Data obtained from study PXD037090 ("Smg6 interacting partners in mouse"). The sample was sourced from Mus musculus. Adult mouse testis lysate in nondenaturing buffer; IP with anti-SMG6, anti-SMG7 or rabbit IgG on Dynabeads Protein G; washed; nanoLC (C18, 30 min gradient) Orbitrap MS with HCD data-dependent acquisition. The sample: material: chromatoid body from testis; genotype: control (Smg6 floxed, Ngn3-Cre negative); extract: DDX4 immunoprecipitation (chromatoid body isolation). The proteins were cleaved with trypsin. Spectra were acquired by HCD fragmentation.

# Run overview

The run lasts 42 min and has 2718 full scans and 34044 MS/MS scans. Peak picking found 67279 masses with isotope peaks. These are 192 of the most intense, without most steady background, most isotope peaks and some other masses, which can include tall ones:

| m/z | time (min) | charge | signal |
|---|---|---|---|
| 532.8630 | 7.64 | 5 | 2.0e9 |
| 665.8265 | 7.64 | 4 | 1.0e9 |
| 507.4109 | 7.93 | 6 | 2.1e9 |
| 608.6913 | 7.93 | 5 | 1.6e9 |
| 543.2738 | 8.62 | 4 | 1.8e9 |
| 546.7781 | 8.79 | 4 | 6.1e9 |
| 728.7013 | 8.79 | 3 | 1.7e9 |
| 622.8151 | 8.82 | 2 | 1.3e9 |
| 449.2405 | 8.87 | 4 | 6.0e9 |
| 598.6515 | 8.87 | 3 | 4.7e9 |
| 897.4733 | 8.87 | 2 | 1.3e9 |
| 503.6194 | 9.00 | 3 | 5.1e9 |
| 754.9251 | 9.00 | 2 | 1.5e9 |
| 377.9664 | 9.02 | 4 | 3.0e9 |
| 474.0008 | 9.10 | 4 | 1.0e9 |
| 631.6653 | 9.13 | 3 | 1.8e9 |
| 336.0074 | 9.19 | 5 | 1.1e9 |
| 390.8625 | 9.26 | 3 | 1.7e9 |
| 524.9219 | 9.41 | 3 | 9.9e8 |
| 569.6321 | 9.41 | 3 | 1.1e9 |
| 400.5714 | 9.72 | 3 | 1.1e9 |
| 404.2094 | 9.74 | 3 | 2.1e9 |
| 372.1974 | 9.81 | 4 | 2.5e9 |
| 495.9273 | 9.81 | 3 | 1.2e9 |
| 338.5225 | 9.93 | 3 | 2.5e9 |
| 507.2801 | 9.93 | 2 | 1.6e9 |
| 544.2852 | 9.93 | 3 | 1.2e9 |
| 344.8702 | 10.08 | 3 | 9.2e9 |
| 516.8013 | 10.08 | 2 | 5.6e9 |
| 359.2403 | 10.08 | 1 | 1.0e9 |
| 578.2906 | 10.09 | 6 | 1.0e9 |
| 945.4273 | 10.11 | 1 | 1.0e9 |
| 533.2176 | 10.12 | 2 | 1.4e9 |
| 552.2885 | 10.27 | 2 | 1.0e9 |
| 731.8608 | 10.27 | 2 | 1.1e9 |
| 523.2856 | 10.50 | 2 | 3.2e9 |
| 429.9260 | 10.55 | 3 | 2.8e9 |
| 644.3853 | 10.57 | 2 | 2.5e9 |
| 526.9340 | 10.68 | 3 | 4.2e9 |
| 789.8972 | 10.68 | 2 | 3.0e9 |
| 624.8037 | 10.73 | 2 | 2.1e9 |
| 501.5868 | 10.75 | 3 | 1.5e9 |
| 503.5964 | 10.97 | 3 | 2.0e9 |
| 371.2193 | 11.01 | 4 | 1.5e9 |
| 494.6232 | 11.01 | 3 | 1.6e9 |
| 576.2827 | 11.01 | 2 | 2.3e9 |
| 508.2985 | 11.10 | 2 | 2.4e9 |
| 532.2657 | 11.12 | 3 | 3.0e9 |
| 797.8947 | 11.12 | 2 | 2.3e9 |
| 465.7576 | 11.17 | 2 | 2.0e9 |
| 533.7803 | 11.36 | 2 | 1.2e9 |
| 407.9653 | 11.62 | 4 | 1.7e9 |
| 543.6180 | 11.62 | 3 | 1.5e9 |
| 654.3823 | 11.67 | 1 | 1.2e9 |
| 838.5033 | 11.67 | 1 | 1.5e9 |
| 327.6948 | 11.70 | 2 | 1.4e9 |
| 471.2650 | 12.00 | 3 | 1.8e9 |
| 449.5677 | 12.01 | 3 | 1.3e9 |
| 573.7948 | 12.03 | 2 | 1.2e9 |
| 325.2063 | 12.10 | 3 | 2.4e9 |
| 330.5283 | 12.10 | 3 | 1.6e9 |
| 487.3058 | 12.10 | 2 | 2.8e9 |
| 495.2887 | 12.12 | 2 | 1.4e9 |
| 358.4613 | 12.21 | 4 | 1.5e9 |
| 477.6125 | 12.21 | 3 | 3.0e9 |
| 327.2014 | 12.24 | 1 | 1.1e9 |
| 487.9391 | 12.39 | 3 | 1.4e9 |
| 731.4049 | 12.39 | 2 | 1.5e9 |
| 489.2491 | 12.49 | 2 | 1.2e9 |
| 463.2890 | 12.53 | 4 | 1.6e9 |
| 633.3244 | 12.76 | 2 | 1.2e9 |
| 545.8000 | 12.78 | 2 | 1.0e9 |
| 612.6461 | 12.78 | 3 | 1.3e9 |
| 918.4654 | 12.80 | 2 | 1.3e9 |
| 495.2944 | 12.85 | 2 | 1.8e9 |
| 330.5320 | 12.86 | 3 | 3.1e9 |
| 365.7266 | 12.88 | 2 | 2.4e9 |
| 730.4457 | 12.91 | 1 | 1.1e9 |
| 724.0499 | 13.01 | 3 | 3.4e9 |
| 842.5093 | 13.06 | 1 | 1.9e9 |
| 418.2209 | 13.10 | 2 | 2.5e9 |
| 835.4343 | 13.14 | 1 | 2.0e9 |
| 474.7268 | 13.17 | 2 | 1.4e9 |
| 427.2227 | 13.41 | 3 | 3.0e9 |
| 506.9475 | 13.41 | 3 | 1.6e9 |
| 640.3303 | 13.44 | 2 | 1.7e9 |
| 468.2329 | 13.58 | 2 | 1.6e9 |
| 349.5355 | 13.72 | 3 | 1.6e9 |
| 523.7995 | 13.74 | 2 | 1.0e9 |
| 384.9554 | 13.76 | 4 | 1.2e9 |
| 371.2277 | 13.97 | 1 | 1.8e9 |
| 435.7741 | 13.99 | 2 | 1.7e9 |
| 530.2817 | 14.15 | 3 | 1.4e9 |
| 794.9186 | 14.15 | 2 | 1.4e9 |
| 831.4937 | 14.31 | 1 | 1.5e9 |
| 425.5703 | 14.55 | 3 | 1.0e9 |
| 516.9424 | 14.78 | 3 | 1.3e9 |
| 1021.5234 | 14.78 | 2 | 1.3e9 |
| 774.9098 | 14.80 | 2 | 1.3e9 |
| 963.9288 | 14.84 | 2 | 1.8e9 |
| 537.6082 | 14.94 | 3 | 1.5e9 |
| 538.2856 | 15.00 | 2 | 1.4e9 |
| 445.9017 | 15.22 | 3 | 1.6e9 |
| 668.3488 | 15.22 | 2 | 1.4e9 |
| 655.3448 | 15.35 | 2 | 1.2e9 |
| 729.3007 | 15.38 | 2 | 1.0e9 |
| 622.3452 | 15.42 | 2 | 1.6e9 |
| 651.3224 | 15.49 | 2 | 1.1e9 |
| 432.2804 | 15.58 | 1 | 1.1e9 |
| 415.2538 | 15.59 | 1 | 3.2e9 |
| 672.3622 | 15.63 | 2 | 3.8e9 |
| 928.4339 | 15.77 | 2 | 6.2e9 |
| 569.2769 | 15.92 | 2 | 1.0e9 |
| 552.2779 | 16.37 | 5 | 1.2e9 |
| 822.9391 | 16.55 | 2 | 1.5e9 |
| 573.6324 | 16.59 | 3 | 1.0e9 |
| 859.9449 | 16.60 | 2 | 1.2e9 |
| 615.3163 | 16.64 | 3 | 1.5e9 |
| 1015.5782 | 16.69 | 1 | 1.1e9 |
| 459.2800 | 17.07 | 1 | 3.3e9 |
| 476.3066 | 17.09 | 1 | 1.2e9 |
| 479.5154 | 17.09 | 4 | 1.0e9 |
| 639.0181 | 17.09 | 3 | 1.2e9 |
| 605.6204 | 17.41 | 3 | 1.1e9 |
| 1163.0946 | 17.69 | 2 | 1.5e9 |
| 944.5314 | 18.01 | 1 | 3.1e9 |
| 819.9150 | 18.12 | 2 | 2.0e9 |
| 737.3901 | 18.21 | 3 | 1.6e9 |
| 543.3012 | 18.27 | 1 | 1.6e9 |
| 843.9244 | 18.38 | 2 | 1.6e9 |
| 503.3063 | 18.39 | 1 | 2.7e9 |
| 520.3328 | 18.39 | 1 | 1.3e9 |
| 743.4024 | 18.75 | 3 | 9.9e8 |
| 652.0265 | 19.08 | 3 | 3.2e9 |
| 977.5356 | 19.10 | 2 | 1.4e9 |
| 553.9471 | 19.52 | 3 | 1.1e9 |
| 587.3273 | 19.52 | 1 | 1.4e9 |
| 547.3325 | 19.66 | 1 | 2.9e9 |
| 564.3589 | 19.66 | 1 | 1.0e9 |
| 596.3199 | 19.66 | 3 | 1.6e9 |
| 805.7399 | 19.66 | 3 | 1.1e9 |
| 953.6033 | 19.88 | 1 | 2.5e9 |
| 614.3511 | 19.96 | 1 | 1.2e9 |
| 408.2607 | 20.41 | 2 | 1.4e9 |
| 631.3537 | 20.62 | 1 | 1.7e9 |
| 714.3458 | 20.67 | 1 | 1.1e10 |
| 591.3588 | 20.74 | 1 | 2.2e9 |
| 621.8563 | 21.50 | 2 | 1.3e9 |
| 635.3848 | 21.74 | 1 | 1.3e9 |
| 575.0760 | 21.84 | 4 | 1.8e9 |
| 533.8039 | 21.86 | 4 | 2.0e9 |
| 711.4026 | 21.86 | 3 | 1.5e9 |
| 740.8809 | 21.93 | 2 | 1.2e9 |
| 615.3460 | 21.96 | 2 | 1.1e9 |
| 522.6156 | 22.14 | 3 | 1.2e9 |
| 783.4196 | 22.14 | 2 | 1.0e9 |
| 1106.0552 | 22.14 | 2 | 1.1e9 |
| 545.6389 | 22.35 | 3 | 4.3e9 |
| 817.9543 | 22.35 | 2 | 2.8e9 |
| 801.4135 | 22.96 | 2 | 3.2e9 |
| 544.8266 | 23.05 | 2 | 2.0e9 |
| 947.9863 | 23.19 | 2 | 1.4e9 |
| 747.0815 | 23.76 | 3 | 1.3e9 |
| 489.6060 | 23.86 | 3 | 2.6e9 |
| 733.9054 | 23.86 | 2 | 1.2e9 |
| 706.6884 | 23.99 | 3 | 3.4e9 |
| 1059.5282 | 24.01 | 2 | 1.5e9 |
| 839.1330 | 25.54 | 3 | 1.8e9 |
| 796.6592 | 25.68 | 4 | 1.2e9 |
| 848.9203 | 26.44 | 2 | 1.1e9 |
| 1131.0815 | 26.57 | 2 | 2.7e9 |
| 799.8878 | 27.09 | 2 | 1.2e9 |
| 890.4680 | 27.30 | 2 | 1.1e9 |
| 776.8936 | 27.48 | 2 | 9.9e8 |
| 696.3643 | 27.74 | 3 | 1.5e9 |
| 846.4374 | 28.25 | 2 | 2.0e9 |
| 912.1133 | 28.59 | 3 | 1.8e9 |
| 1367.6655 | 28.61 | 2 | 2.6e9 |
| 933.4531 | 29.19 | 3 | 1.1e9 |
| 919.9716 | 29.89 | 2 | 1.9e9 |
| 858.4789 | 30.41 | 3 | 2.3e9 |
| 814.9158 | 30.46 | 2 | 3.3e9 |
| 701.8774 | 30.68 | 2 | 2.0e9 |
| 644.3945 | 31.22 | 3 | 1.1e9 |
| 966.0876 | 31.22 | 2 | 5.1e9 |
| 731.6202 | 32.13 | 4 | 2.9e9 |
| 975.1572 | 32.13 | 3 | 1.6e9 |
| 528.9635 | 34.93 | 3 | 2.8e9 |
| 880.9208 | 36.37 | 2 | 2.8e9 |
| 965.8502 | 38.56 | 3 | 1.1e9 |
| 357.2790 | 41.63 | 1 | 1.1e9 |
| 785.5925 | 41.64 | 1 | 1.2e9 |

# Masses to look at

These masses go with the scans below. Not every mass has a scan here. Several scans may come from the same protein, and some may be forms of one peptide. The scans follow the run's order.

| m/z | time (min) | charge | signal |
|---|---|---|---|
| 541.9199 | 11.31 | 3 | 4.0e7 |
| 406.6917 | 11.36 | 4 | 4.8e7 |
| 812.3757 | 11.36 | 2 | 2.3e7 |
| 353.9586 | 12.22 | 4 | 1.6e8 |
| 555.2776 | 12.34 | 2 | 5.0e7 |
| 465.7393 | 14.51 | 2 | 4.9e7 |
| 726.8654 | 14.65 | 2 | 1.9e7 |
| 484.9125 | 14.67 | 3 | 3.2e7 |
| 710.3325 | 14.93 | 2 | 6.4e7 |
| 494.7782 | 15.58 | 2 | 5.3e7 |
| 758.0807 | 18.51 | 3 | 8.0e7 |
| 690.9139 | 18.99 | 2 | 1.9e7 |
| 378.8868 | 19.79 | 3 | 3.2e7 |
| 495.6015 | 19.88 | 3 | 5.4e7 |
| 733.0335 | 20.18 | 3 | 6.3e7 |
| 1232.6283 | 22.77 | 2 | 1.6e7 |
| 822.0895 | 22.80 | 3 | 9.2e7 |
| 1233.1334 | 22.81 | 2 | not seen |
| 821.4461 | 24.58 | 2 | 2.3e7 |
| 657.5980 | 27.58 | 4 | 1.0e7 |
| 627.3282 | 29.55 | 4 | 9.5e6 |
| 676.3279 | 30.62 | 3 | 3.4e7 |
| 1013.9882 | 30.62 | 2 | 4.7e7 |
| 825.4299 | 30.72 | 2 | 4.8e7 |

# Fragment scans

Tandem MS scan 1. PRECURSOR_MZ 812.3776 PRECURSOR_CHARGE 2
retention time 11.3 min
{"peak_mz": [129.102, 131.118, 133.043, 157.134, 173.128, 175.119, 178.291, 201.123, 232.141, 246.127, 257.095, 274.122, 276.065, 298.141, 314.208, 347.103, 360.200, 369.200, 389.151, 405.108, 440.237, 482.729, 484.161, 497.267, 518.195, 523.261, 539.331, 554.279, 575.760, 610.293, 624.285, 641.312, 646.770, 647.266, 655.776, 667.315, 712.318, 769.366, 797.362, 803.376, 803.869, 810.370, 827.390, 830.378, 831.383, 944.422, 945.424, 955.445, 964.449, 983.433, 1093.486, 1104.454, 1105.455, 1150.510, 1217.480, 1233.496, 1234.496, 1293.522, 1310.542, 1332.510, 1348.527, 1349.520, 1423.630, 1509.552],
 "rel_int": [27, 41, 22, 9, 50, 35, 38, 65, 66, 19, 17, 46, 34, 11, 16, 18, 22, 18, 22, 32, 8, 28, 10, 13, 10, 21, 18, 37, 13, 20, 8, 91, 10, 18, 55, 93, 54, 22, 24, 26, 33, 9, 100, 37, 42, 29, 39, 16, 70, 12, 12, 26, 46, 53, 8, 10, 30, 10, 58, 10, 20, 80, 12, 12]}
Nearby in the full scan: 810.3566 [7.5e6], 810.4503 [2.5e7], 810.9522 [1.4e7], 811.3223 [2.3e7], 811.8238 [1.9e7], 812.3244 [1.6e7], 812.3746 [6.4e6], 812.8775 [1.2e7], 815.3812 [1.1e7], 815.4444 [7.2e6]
Leading candidate: SLIC[+57.0215]GEHWSGGAHGR, 99%
Peak assignments: 133.043 = imm(C(cam)), 173.128 = a2, 175.119 = y1, 201.123 = b2, 232.141 = y2, 314.208 = b3, 347.103 = internal C[+57.0215]GE, 369.200 = y3, 440.237 = y4, 482.729 = y9^2+, 484.161 = internal C[+57.0215]GEH, 554.279 = y6, 575.760 = y11^2+, 624.285 = y7-NH3, 641.312 = y7, 646.770 = y12-H2O^2+, 647.266 = y12-NH3^2+, 655.776 = y12^2+, 712.318 = y13^2+, 769.366 = a7, 797.362 = b7, 803.376 = precursor-H2O^2+, 803.869 = precursor-NH3^2+, 810.370 = y8-NH3, 827.390 = y8, 955.445 = a8, 964.449 = y9, 983.433 = b8, 1093.486 = y10, 1150.510 = y11, 1293.522 = y12-NH3, 1310.542 = y12, 1423.630 = y13
Another precursor seems to contribute: IC[+57.0215]DEC[+57.0215]NYGSYQGR/2 at m/z 811.32, with 274.122 = b2, 360.200 = y3, 389.151 = b3, 518.195 = b4, 523.261 = y4, 610.293 = y5, 667.315 = y6, 830.378 = y7, 944.422 = y8, 1104.454 = y9, 1233.496 = y10, 1348.527 = y11

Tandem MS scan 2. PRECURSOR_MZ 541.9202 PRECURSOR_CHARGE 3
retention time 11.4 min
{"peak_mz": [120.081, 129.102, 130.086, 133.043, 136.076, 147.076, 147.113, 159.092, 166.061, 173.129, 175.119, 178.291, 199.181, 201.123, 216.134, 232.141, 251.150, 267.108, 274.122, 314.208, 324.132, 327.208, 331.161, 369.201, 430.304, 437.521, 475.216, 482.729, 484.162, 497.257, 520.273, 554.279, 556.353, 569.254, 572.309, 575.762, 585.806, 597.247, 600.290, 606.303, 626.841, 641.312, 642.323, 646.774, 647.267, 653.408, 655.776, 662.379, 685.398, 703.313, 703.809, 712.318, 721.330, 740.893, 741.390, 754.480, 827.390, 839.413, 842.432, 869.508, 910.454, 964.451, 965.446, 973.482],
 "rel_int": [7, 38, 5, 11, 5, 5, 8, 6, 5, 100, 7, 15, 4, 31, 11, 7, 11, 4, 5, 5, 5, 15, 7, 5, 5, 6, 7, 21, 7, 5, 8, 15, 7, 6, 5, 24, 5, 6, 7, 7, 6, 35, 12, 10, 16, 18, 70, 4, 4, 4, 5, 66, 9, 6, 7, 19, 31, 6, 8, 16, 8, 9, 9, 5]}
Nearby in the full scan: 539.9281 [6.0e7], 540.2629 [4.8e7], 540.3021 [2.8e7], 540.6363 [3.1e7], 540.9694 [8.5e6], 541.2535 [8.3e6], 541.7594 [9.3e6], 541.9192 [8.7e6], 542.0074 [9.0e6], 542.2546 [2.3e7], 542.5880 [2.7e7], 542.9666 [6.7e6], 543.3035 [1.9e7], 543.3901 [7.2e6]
Same neutral mass as scan 1, in a different charge state and at about the same time. Shared peaks include scan 1's y6, y7, y8, y9, y9^2+, y11^2+, y12^2+ and y13^2+.
Leading candidate: SLIC[+57.0215]GEHWSGGAHGR, 99%
Peak assignments: 133.043 = imm(C(cam)), 159.092 = imm(W), 173.129 = a2, 175.119 = y1, 201.123 = b2, 232.141 = y2, 267.108 = internal EH, 274.122 = internal IC[+57.0215], 314.208 = b3, 324.132 = internal GEH, 369.201 = y3, 437.521 = y12^3+, 475.216 = y13^3+, 482.729 = y9^2+, 484.162 = internal C[+57.0215]GEH, 497.257 = y5, 554.279 = y6, 575.762 = y11^2+, 641.312 = y7, 646.774 = y12-H2O^2+, 647.267 = y12-NH3^2+, 655.776 = y12^2+, 703.313 = y13-H2O^2+, 703.809 = y13-NH3^2+, 712.318 = y13^2+, 827.390 = y8, 964.451 = y9, 965.446 = y9 M+1

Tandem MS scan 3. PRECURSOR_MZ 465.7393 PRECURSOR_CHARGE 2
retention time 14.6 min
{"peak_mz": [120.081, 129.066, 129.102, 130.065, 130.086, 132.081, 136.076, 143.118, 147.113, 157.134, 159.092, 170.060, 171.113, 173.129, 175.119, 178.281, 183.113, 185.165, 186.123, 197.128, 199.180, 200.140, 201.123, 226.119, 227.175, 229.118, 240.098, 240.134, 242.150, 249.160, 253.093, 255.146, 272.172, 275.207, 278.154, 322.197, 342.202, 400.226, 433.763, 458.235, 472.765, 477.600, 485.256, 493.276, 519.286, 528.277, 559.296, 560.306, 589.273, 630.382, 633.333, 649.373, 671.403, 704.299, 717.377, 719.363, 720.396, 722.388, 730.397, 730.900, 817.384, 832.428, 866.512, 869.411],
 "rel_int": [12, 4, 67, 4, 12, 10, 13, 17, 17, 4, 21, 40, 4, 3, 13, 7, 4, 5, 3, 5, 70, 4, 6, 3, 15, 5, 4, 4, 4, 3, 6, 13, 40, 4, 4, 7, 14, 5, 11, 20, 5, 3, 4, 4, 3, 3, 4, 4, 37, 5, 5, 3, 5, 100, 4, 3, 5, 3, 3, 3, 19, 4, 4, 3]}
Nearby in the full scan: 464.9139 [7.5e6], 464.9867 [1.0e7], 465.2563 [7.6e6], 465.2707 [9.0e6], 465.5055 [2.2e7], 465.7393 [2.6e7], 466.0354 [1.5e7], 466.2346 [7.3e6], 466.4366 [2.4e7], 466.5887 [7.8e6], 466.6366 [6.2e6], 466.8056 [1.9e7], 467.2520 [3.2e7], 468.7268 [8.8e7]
Leading candidate: LLDMGEPR, 99%
Peak assignments: 175.119 = y1, 199.180 = a2, 201.123 = internal LD-CO, 227.175 = b2, 229.118 = internal LD, 255.146 = y2-NH3, 272.172 = y2, 342.202 = b3, 458.235 = y4, 589.273 = y5, 704.299 = y6, 817.384 = y7

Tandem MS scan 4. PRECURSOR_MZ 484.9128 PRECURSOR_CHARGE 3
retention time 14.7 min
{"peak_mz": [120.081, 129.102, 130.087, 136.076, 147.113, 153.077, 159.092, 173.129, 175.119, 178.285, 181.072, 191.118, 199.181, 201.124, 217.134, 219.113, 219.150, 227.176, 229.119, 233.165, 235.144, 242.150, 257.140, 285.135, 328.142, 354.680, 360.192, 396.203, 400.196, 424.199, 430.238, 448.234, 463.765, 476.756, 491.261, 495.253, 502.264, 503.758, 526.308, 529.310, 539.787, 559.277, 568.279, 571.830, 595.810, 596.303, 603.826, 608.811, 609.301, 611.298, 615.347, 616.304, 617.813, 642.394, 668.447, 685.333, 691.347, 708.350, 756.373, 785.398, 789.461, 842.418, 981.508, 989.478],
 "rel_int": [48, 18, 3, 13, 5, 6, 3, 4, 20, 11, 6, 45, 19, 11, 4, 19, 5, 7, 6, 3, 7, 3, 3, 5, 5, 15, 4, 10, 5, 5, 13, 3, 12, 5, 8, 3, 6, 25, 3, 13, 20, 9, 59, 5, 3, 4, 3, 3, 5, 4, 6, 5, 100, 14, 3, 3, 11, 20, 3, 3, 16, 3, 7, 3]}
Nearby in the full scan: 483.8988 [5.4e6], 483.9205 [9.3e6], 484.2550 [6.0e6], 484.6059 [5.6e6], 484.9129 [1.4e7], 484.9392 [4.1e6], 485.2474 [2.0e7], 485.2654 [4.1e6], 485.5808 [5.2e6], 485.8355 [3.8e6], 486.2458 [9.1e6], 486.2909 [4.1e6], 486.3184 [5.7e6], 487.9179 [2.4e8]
Leading candidate: AFVEFSRNPTER, 99%
Peak assignments: 120.081 = imm(F), 175.119 = y1, 191.118 = a2, 201.124 = internal VE-CO, 219.113 = b2, 229.119 = internal VE, 502.264 = y4, 503.758 = y8^2+, 559.277 = y9-H2O^2+, 568.279 = y9^2+, 608.811 = y10-H2O^2+, 609.301 = y10-NH3^2+, 616.304 = y5, 617.813 = y10^2+, 691.347 = y11^2+, 842.418 = y7-NH3, 989.478 = y8-NH3

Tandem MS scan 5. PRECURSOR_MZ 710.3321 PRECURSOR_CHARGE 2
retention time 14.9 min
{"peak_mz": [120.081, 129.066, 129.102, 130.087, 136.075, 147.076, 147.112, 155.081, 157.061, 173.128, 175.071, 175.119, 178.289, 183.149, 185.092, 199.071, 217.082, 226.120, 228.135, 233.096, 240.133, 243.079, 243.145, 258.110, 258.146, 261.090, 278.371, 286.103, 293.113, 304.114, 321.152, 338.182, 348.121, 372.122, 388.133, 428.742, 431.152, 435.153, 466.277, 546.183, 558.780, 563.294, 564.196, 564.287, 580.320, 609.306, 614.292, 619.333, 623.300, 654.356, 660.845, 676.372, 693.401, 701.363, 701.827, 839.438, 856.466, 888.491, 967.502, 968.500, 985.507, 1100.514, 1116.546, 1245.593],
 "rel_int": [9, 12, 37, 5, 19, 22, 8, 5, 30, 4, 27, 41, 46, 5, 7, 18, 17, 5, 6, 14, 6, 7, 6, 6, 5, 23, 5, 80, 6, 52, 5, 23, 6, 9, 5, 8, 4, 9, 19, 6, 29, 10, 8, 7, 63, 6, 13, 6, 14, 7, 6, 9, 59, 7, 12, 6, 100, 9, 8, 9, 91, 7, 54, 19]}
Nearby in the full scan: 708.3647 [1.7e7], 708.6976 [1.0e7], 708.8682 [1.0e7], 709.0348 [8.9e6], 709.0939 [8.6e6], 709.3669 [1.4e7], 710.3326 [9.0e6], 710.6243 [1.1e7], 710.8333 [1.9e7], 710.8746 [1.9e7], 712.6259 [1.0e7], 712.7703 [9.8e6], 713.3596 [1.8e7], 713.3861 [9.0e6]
Leading candidate: SSEMEYINKYR, 99%
Peak assignments: 136.075 = imm(Y), 147.076 = a2, 157.061 = b2-H2O, 175.071 = b2, 175.119 = y1, 199.071 = internal SE-H2O, 217.082 = internal SE, 228.135 = internal IN, 233.096 = internal EM-CO, 243.079 = internal EM-H2O, 243.145 = internal NK, 261.090 = internal EM, 286.103 = b3-H2O, 293.113 = internal EY, 304.114 = b3, 321.152 = y2-NH3, 338.182 = y2, 348.121 = internal SEM, 428.742 = y6^2+, 435.153 = b4, 466.277 = y3, 546.183 = b5-H2O, 558.780 = y8^2+, 563.294 = y4-NH3, 564.196 = b5, 580.320 = y4, 614.292 = y9-H2O^2+, 623.300 = y9^2+, 676.372 = y5-NH3, 693.401 = y5, 839.438 = y6-NH3, 856.466 = y6, 967.502 = y7-H2O, 968.500 = y7-H2O M+1, 985.507 = y7, 1116.546 = y8, 1245.593 = y9

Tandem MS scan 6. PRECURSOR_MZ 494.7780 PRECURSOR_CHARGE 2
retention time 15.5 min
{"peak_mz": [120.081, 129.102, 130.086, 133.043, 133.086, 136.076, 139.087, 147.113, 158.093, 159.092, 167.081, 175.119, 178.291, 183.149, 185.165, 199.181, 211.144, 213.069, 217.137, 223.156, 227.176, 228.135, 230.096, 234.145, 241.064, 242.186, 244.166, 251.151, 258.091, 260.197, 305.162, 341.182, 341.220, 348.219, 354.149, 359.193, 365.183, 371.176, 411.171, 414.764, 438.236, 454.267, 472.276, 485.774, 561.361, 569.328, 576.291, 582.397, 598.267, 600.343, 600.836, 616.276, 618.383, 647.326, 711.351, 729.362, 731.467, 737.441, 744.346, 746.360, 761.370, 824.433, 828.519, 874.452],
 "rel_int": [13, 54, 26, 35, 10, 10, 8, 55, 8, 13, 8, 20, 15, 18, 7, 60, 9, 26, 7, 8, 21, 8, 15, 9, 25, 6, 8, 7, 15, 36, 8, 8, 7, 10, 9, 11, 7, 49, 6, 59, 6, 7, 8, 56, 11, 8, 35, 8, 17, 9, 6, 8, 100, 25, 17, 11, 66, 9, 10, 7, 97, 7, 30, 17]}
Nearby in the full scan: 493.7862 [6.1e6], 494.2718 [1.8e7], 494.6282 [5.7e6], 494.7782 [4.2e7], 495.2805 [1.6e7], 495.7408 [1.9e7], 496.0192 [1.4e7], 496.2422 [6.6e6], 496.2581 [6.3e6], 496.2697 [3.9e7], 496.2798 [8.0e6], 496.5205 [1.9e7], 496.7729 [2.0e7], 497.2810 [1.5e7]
Leading candidate: C[+57.0215]PLGSTILK, 99%
Peak assignments: 129.102 = y1-H2O, 130.086 = y1-NH3, 133.043 = a1, 147.113 = y1, 183.149 = internal PL-CO, 199.181 = internal IL-CO, 211.144 = internal PL, 227.176 = internal IL, 230.096 = a2, 242.186 = y2-H2O, 258.091 = b2, 260.197 = y2, 359.193 = internal LGST, 371.176 = b3, 414.764 = y8^2+, 485.774 = precursor-H2O^2+, 561.361 = y5, 569.328 = internal PLGSTI, 598.267 = b6-H2O, 616.276 = b6, 618.383 = y6, 711.351 = b7-H2O, 729.362 = b7, 731.467 = y7, 824.433 = b8-H2O, 828.519 = y8

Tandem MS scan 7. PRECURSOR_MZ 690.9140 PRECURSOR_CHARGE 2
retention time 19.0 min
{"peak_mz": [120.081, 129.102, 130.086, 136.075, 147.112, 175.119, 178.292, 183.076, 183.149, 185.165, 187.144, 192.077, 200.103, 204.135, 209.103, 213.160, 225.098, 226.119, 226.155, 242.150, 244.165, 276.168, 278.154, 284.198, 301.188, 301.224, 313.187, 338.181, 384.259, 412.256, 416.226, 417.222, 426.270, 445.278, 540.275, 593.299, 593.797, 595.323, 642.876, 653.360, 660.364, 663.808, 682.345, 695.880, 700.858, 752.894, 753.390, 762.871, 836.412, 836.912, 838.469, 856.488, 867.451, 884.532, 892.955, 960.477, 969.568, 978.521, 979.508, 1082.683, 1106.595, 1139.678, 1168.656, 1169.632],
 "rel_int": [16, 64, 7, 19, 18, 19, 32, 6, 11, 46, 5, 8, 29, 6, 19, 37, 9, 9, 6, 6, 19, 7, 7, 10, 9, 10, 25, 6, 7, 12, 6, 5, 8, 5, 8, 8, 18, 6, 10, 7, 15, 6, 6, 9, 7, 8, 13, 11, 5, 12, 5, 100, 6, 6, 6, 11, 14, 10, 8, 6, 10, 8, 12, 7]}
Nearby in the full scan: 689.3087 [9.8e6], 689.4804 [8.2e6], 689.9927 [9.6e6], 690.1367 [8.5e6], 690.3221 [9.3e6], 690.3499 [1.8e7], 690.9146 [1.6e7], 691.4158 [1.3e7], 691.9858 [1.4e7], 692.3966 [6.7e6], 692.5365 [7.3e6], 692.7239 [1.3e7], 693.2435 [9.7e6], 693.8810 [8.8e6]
Leading candidate: VLAQLPVSQQLGK, 99%
Peak assignments: 129.102 = y1-H2O, 130.086 = y1-NH3, 147.112 = y1, 185.165 = a2, 204.135 = y2, 213.160 = b2, 284.198 = b3, 313.187 = internal LAQ, 384.259 = a4, 412.256 = b4, 426.270 = internal LAQL, 445.278 = y4, 540.275 = internal PVSQQ, 653.360 = internal PVSQQL, 660.364 = y6, 838.469 = y8-H2O, 856.488 = y8, 969.568 = y9, 1168.656 = y11

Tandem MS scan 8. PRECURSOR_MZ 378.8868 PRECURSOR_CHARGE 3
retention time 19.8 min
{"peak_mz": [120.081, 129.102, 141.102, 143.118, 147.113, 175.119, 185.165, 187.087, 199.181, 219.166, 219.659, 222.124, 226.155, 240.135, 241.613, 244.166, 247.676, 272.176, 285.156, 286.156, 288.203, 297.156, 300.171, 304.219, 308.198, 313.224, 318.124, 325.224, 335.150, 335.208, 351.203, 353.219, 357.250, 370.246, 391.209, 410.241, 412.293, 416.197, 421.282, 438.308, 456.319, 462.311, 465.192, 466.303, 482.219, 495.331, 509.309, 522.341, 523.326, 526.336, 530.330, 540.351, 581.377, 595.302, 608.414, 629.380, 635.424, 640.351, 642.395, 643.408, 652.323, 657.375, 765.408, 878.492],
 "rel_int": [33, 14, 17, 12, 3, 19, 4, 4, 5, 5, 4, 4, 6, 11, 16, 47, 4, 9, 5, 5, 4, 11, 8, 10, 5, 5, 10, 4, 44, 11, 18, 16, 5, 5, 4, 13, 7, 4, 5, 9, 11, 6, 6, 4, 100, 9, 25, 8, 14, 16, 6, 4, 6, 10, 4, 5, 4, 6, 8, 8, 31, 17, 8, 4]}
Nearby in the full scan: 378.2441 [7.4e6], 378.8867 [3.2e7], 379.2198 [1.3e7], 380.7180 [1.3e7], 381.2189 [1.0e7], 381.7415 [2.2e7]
Leading candidate: QKLLGLFC[+57.0215]R, 99%
Peak assignments: 120.081 = b2-H2O^2+, 175.119 = y1, 240.135 = b2-NH3, 241.613 = y3^2+, 318.124 = y2-NH3, 335.150 = y2, 353.219 = b3-NH3, 370.246 = b3, 412.293 = internal KLLG, 465.192 = y3-NH3, 466.303 = b4-NH3, 482.219 = y3, 522.341 = b5-H2O, 523.326 = b5-NH3, 540.351 = b5, 595.302 = y4, 635.424 = b6-H2O, 652.323 = y5, 765.408 = y6, 878.492 = y7

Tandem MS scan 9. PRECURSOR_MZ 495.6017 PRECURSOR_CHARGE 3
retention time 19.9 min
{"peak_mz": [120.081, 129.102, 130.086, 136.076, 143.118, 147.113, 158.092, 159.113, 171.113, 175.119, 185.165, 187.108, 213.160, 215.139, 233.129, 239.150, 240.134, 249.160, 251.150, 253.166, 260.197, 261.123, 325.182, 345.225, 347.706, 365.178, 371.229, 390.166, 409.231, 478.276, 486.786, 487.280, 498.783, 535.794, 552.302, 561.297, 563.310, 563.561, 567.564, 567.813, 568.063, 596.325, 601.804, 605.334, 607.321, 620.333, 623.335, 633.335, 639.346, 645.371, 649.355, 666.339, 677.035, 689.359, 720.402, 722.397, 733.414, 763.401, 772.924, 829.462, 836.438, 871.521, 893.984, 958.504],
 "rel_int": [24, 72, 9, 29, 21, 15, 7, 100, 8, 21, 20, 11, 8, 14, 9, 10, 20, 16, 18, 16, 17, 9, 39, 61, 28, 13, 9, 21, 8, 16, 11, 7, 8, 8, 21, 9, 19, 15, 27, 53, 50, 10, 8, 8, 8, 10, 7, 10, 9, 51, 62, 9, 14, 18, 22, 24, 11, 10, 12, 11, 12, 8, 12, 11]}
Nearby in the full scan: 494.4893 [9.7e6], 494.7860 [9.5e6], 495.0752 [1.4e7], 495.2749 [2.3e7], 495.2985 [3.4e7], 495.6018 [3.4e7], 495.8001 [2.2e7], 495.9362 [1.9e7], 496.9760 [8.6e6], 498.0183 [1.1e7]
Leading candidate: AVLHGPFNPYELK, 99%
Peak assignments: 120.081 = imm(F), 129.102 = y1-H2O, 130.086 = y1-NH3, 136.076 = imm(Y), 143.118 = a2, 147.113 = y1, 171.113 = b2, 260.197 = y2, 325.182 = y5^2+, 371.229 = y3-H2O, 390.166 = internal PYE, 478.276 = b5, 552.302 = y4, 649.355 = y5, 722.397 = b7, 763.401 = y6, 836.438 = b8

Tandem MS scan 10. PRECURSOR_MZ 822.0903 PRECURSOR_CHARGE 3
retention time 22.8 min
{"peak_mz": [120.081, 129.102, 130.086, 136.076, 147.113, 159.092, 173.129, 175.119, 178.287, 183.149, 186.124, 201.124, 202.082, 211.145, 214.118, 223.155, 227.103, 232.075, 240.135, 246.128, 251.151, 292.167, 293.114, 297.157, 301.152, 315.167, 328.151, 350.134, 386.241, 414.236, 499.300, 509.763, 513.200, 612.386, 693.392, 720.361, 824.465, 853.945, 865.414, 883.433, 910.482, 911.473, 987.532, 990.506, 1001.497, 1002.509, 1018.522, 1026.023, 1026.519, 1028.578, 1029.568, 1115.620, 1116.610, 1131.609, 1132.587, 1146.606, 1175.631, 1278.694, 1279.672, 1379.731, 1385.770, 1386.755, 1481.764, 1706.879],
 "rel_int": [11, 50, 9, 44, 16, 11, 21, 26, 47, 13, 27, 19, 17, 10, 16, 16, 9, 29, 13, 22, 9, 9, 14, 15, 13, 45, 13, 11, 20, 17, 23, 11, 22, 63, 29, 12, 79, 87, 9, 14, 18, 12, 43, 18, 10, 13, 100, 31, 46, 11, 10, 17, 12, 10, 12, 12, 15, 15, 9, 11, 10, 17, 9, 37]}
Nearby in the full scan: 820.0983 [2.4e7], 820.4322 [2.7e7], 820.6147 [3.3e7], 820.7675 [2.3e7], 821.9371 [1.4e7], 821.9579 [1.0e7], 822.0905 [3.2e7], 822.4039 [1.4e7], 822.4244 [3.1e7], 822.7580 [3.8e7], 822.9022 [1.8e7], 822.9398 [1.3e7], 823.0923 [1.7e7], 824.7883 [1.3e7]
Leading candidate: LSNVAC[+57.0215]IPETTYKYPDLPINR, 99%
Peak assignments: 136.076 = imm(Y), 173.129 = a2, 175.119 = y1, 183.149 = internal IP-CO, 186.124 = internal NV-CO, 201.124 = b2, 202.082 = internal SN, 211.145 = internal IP, 214.118 = internal NV, 227.103 = internal PE, 232.075 = internal AC[+57.0215], 292.167 = internal YK, 297.157 = b3-H2O, 301.152 = internal SNV, 315.167 = b3, 328.151 = internal PET, 386.241 = a4, 414.236 = b4, 499.300 = y4, 612.386 = y5, 720.361 = internal PETTYK, 824.465 = y7, 853.945 = y14^2+, 910.482 = y15^2+, 987.532 = y8, 990.506 = y16^2+, 1026.023 = y17^2+, 1026.519 = y17^2+ M+1, 1115.620 = y9, 1132.587 = y19^2+, 1278.694 = y10, 1379.731 = y11, 1706.879 = y14

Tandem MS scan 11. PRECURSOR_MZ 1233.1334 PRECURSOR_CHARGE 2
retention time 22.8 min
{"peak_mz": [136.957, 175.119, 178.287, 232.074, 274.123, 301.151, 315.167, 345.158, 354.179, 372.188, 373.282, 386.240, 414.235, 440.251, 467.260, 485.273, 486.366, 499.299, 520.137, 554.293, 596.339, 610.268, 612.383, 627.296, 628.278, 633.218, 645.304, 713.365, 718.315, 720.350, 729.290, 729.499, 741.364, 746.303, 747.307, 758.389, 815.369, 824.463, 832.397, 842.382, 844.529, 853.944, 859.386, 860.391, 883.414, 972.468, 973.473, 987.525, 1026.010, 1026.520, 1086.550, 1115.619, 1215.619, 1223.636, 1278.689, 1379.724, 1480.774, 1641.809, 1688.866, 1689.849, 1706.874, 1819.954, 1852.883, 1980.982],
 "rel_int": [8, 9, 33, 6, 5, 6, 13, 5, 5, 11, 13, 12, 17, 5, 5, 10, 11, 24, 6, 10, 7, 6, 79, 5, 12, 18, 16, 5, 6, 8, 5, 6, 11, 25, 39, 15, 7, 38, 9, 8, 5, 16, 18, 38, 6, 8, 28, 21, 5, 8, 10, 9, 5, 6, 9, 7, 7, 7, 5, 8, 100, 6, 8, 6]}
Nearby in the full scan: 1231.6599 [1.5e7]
Leading candidate: LSNVAC[+57.0215]IPETTYKYPDLPINR at M+1, 99%
Peak assignments: 175.119 = y1, 232.074 = internal AC[+57.0215], 274.123 = internal C[+57.0215]I, 301.151 = internal SNV, 315.167 = b3, 345.158 = internal AC[+57.0215]I, 372.188 = internal SNVA, 386.240 = a4, 414.235 = b4, 467.260 = b5-H2O, 485.273 = b5, 499.299 = y4, 612.383 = y5, 627.296 = b6-H2O, 628.278 = b6-NH3, 645.304 = b6, 741.364 = b7-NH3, 758.389 = b7, 824.463 = y7, 853.944 = y14^2+, 987.525 = y8, 1026.010 = y17^2+, 1026.520 = y17^2+ M+1, 1115.619 = y9, 1223.636 = precursor-H2O^2+, 1278.689 = y10, 1379.724 = y11, 1480.774 = y12, 1688.866 = y14-H2O, 1689.849 = y14-NH3, 1706.874 = y14, 1819.954 = y15, 1852.883 = b16

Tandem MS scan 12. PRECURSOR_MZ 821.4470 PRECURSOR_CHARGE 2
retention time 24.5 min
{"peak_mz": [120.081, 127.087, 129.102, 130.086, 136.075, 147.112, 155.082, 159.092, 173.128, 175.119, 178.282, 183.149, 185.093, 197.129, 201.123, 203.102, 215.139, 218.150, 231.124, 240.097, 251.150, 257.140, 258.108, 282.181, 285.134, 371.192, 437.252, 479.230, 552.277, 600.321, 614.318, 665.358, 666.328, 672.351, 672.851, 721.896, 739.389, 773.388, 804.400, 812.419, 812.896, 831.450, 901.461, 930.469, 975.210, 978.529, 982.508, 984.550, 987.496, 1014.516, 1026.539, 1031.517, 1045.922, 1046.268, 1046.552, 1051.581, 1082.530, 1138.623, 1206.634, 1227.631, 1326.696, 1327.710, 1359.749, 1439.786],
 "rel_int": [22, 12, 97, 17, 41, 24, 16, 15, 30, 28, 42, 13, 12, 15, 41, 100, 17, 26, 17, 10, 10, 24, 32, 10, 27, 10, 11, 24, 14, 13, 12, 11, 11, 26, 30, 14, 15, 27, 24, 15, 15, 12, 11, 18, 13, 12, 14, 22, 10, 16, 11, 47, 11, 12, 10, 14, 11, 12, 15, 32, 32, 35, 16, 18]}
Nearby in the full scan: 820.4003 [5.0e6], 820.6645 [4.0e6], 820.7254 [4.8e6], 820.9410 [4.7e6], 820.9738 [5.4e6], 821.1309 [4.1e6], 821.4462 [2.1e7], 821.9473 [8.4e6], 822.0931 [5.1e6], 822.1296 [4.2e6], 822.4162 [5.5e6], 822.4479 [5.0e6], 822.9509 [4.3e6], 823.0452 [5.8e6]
Leading candidate: STSLYQLHTPVVLSP, 90%
Peak assignments: 136.075 = imm(Y), 185.093 = y2-H2O, 203.102 = y2, 258.108 = b3-H2O, 371.192 = b4-H2O, 614.318 = b11^2+, 930.469 = b8, 1031.517 = b9, 1227.631 = b11, 1326.696 = b12, 1327.710 = b12 M+1, 1439.786 = b13

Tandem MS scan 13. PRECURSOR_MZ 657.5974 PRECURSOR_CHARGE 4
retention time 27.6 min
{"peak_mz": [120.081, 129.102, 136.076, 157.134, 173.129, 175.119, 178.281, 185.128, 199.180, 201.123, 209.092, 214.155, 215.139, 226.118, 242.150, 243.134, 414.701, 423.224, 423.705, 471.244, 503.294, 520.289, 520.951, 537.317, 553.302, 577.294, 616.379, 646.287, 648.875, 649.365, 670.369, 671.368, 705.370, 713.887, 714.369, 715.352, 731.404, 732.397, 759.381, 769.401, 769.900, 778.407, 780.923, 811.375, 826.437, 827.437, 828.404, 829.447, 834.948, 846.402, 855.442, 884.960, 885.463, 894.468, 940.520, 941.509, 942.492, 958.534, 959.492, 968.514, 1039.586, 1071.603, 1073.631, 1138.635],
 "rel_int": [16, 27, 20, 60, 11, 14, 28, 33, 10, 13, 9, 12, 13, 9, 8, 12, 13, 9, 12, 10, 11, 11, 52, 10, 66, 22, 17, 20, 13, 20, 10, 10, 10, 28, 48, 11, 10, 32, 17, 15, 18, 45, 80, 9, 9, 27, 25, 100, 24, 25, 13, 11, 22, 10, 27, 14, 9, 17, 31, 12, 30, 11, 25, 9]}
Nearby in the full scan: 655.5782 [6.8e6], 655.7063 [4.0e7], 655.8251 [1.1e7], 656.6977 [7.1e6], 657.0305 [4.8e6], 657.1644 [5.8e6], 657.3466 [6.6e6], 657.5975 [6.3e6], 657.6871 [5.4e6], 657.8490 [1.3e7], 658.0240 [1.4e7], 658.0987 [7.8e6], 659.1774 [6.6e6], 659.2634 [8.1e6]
Leading candidate: C[+57.0215]KEEVISLIESNSVVIIHGATGSGK, 90%
Peak assignments: 129.102 = y1-H2O, 414.701 = b7-H2O^2+, 423.705 = b7^2+, 471.244 = b8-H2O^2+, 553.302 = y22^4+, 577.294 = y7, 646.287 = b5, 670.369 = y14^2+, 705.370 = y15-NH3^2+, 713.887 = y15^2+, 769.401 = y16-H2O^2+, 769.900 = y16-NH3^2+, 778.407 = y16^2+, 826.437 = y17-NH3^2+, 827.437 = y9, 834.948 = y17^2+, 846.402 = b7, 940.520 = y10, 959.492 = b8, 1039.586 = y11

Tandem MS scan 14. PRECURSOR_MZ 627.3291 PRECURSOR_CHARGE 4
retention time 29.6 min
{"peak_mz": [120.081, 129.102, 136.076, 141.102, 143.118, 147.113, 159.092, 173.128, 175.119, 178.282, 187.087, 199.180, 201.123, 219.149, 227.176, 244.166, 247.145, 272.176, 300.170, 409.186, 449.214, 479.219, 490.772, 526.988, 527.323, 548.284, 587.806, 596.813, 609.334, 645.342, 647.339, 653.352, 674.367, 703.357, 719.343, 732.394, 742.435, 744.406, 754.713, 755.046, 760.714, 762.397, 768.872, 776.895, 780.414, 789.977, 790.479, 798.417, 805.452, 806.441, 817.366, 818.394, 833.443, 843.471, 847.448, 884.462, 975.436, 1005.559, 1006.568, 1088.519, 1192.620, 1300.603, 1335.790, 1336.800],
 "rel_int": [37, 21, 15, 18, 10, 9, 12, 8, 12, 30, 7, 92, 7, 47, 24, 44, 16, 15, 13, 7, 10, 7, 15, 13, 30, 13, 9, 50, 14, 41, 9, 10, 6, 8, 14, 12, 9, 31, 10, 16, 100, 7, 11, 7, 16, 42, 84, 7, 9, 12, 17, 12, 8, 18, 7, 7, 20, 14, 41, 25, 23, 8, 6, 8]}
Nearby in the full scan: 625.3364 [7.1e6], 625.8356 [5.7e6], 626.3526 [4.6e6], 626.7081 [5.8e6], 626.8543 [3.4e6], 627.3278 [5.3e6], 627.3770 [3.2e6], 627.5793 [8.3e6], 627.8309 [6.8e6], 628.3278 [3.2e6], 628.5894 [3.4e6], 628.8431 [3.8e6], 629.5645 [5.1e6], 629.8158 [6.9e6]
Leading candidate: LIPRDFWDSAIPDHVVPEMLR, 99%
Peak assignments: 120.081 = imm(F), 159.092 = imm(W), 175.119 = y1, 199.180 = a2, 227.176 = b2, 449.214 = internal PDHV, 490.772 = y8^2+, 548.284 = y4, 587.806 = y10-H2O^2+, 596.813 = y10^2+, 645.342 = y5, 653.352 = y11^2+, 732.394 = y13^2+, 742.435 = b6, 744.406 = y6, 760.714 = y19^3+, 798.417 = y20^3+, 817.366 = internal PRDFWD, 843.471 = y7, 1192.620 = y10

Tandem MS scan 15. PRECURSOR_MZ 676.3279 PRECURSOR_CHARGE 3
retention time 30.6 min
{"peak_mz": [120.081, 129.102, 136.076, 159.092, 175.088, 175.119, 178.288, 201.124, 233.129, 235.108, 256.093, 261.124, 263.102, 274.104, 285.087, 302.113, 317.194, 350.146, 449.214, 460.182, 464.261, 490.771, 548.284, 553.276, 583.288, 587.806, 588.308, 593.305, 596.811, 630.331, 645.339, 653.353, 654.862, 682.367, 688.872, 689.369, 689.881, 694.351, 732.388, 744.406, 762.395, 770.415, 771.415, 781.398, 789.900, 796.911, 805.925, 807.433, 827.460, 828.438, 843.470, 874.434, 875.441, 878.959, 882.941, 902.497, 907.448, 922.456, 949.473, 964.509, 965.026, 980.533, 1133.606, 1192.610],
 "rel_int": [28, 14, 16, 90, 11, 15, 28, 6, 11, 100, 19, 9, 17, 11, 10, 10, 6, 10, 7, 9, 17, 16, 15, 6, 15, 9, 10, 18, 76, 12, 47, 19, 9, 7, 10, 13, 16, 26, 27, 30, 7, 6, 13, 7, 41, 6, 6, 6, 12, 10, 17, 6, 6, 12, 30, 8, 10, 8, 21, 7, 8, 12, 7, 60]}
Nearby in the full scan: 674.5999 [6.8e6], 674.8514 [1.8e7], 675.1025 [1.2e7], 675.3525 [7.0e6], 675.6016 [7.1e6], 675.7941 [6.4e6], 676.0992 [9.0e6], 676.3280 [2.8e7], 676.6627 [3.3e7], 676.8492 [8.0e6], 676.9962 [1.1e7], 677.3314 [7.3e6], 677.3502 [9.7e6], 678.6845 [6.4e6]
Against scan 14, this peptide measures about 479.33 Da lighter. Recurring here: that scan's y5, y6, y7, y8^2+, y10, y10^2+, y11^2+ and y13^2+. Shifted by that mass: scan 14's b6 to 263.102 (b2 here).
Leading candidate: DFWDSAIPDHVVPEMLR, 99%
Peak assignments: 120.081 = imm(F), 159.092 = imm(W), 175.119 = y1, 235.108 = a2, 256.093 = internal DSA-H2O, 263.102 = b2, 274.104 = internal DSA, 302.113 = internal WD, 350.146 = internal PDH, 449.214 = internal PDHV, 460.182 = internal WDSA, 490.771 = y8^2+, 548.284 = y4, 587.806 = y10-H2O^2+, 588.308 = y10-H2O^2+ M+1, 596.811 = y10^2+, 645.339 = y5, 653.353 = y11^2+, 688.872 = y12^2+, 689.369 = y12^2+ M+1, 732.388 = y13^2+, 744.406 = y6, 789.900 = y14^2+, 843.470 = y7, 874.434 = y15-NH3^2+, 882.941 = y15^2+, 980.533 = y8, 1192.610 = y10

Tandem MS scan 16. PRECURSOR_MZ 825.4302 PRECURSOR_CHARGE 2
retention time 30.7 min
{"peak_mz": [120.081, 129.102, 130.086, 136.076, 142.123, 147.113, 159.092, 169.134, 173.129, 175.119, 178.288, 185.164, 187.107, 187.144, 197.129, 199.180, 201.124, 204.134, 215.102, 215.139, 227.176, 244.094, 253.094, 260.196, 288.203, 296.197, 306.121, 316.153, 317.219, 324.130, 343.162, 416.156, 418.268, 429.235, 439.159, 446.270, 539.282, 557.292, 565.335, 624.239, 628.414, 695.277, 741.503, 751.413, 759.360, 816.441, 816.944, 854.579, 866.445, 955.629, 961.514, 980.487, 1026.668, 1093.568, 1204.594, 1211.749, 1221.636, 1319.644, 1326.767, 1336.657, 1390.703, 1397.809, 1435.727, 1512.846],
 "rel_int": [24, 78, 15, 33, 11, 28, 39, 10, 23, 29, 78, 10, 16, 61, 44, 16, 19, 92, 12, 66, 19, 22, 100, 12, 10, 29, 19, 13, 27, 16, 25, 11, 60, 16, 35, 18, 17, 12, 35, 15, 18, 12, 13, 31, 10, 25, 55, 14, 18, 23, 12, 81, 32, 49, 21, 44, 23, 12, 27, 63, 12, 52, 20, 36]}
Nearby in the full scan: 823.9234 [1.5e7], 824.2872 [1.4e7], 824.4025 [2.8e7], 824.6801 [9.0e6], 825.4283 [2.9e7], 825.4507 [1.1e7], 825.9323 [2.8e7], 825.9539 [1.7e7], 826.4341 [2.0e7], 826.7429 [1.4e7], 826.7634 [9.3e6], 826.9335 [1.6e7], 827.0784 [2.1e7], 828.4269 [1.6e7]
Leading candidate: LTVDQINDWFTIGK, 99%
Peak assignments: 120.081 = imm(F), 129.102 = y1-H2O, 130.086 = y1-NH3, 147.113 = y1, 159.092 = imm(W), 173.129 = internal TV-CO, 187.107 = y2-NH3, 187.144 = a2, 197.129 = b2-H2O, 201.124 = internal TV, 204.134 = y2, 215.102 = internal VD, 215.139 = b2, 244.094 = internal DQ, 296.197 = b3-H2O, 316.153 = internal TVD, 317.219 = y3, 343.162 = internal VDQ, 416.156 = internal NDW, 418.268 = y4, 429.235 = b4, 539.282 = b5-H2O, 557.292 = b5, 565.335 = y5, 751.413 = y6, 866.445 = y7, 980.487 = y8, 1093.568 = y9, 1204.594 = y10-NH3, 1221.636 = y10, 1319.644 = y11-NH3, 1336.657 = y11, 1435.727 = y12

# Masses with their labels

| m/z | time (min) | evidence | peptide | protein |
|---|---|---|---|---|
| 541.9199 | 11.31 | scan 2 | SLIC[+57.0215]GEHWSGGAHGR | Tdrd9 |
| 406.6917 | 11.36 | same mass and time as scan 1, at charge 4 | SLIC[+57.0215]GEHWSGGAHGR | Tdrd9 |
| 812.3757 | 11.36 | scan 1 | SLIC[+57.0215]GEHWSGGAHGR | Tdrd9 |
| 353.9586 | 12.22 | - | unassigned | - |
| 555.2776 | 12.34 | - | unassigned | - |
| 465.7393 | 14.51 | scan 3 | LLDMGEPR | Tdrd9 |
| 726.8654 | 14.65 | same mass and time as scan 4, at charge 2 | AFVEFSRNPTER | Tdrd9 |
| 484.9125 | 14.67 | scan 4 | AFVEFSRNPTER | Tdrd9 |
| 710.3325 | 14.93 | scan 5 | SSEMEYINKYR | Tdrd9 |
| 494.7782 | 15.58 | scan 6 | C[+57.0215]PLGSTILK | Tdrd9 |
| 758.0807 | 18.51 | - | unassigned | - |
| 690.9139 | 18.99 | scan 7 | VLAQLPVSQQLGK | Tdrd9 |
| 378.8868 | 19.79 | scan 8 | QKLLGLFC[+57.0215]R | Tdrd9 |
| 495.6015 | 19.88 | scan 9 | AVLHGPFNPYELK | Tdrd9 |
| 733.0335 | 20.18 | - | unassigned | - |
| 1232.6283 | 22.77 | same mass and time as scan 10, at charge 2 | LSNVAC[+57.0215]IPETTYKYPDLPINR | Tdrd9 |
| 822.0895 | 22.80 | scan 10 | LSNVAC[+57.0215]IPETTYKYPDLPINR | Tdrd9 |
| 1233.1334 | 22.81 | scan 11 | LSNVAC[+57.0215]IPETTYKYPDLPINR at M+1 | Tdrd9 |
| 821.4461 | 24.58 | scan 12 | STSLYQLHTPVVLSP | Tdrd9 |
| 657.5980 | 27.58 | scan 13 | C[+57.0215]KEEVISLIESNSVVIIHGATGSGK | Tdrd9 |
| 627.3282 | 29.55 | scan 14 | LIPRDFWDSAIPDHVVPEMLR | Tdrd9 |
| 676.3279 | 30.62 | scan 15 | DFWDSAIPDHVVPEMLR | Tdrd9 |
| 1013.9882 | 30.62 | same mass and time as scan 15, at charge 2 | DFWDSAIPDHVVPEMLR | Tdrd9 |
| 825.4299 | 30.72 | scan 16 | LTVDQINDWFTIGK | Tdrd9 |

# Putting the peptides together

- Scans 1, 2, 3, 4, 5, 6, 7, 8, 9, 10, 11, 12, 13, 14, 15 and 16: 14 peptides of ATP-dependent RNA helicase TDRD9 (Tdrd9, Q14BI7). These scans cover residues 5-18, 80-90, 118-163, 509-538, 541-548, 598-610, 813-824, 1023-1037, 1148-1160, 1322-1330 and 1369-1383 of its 1383 residues.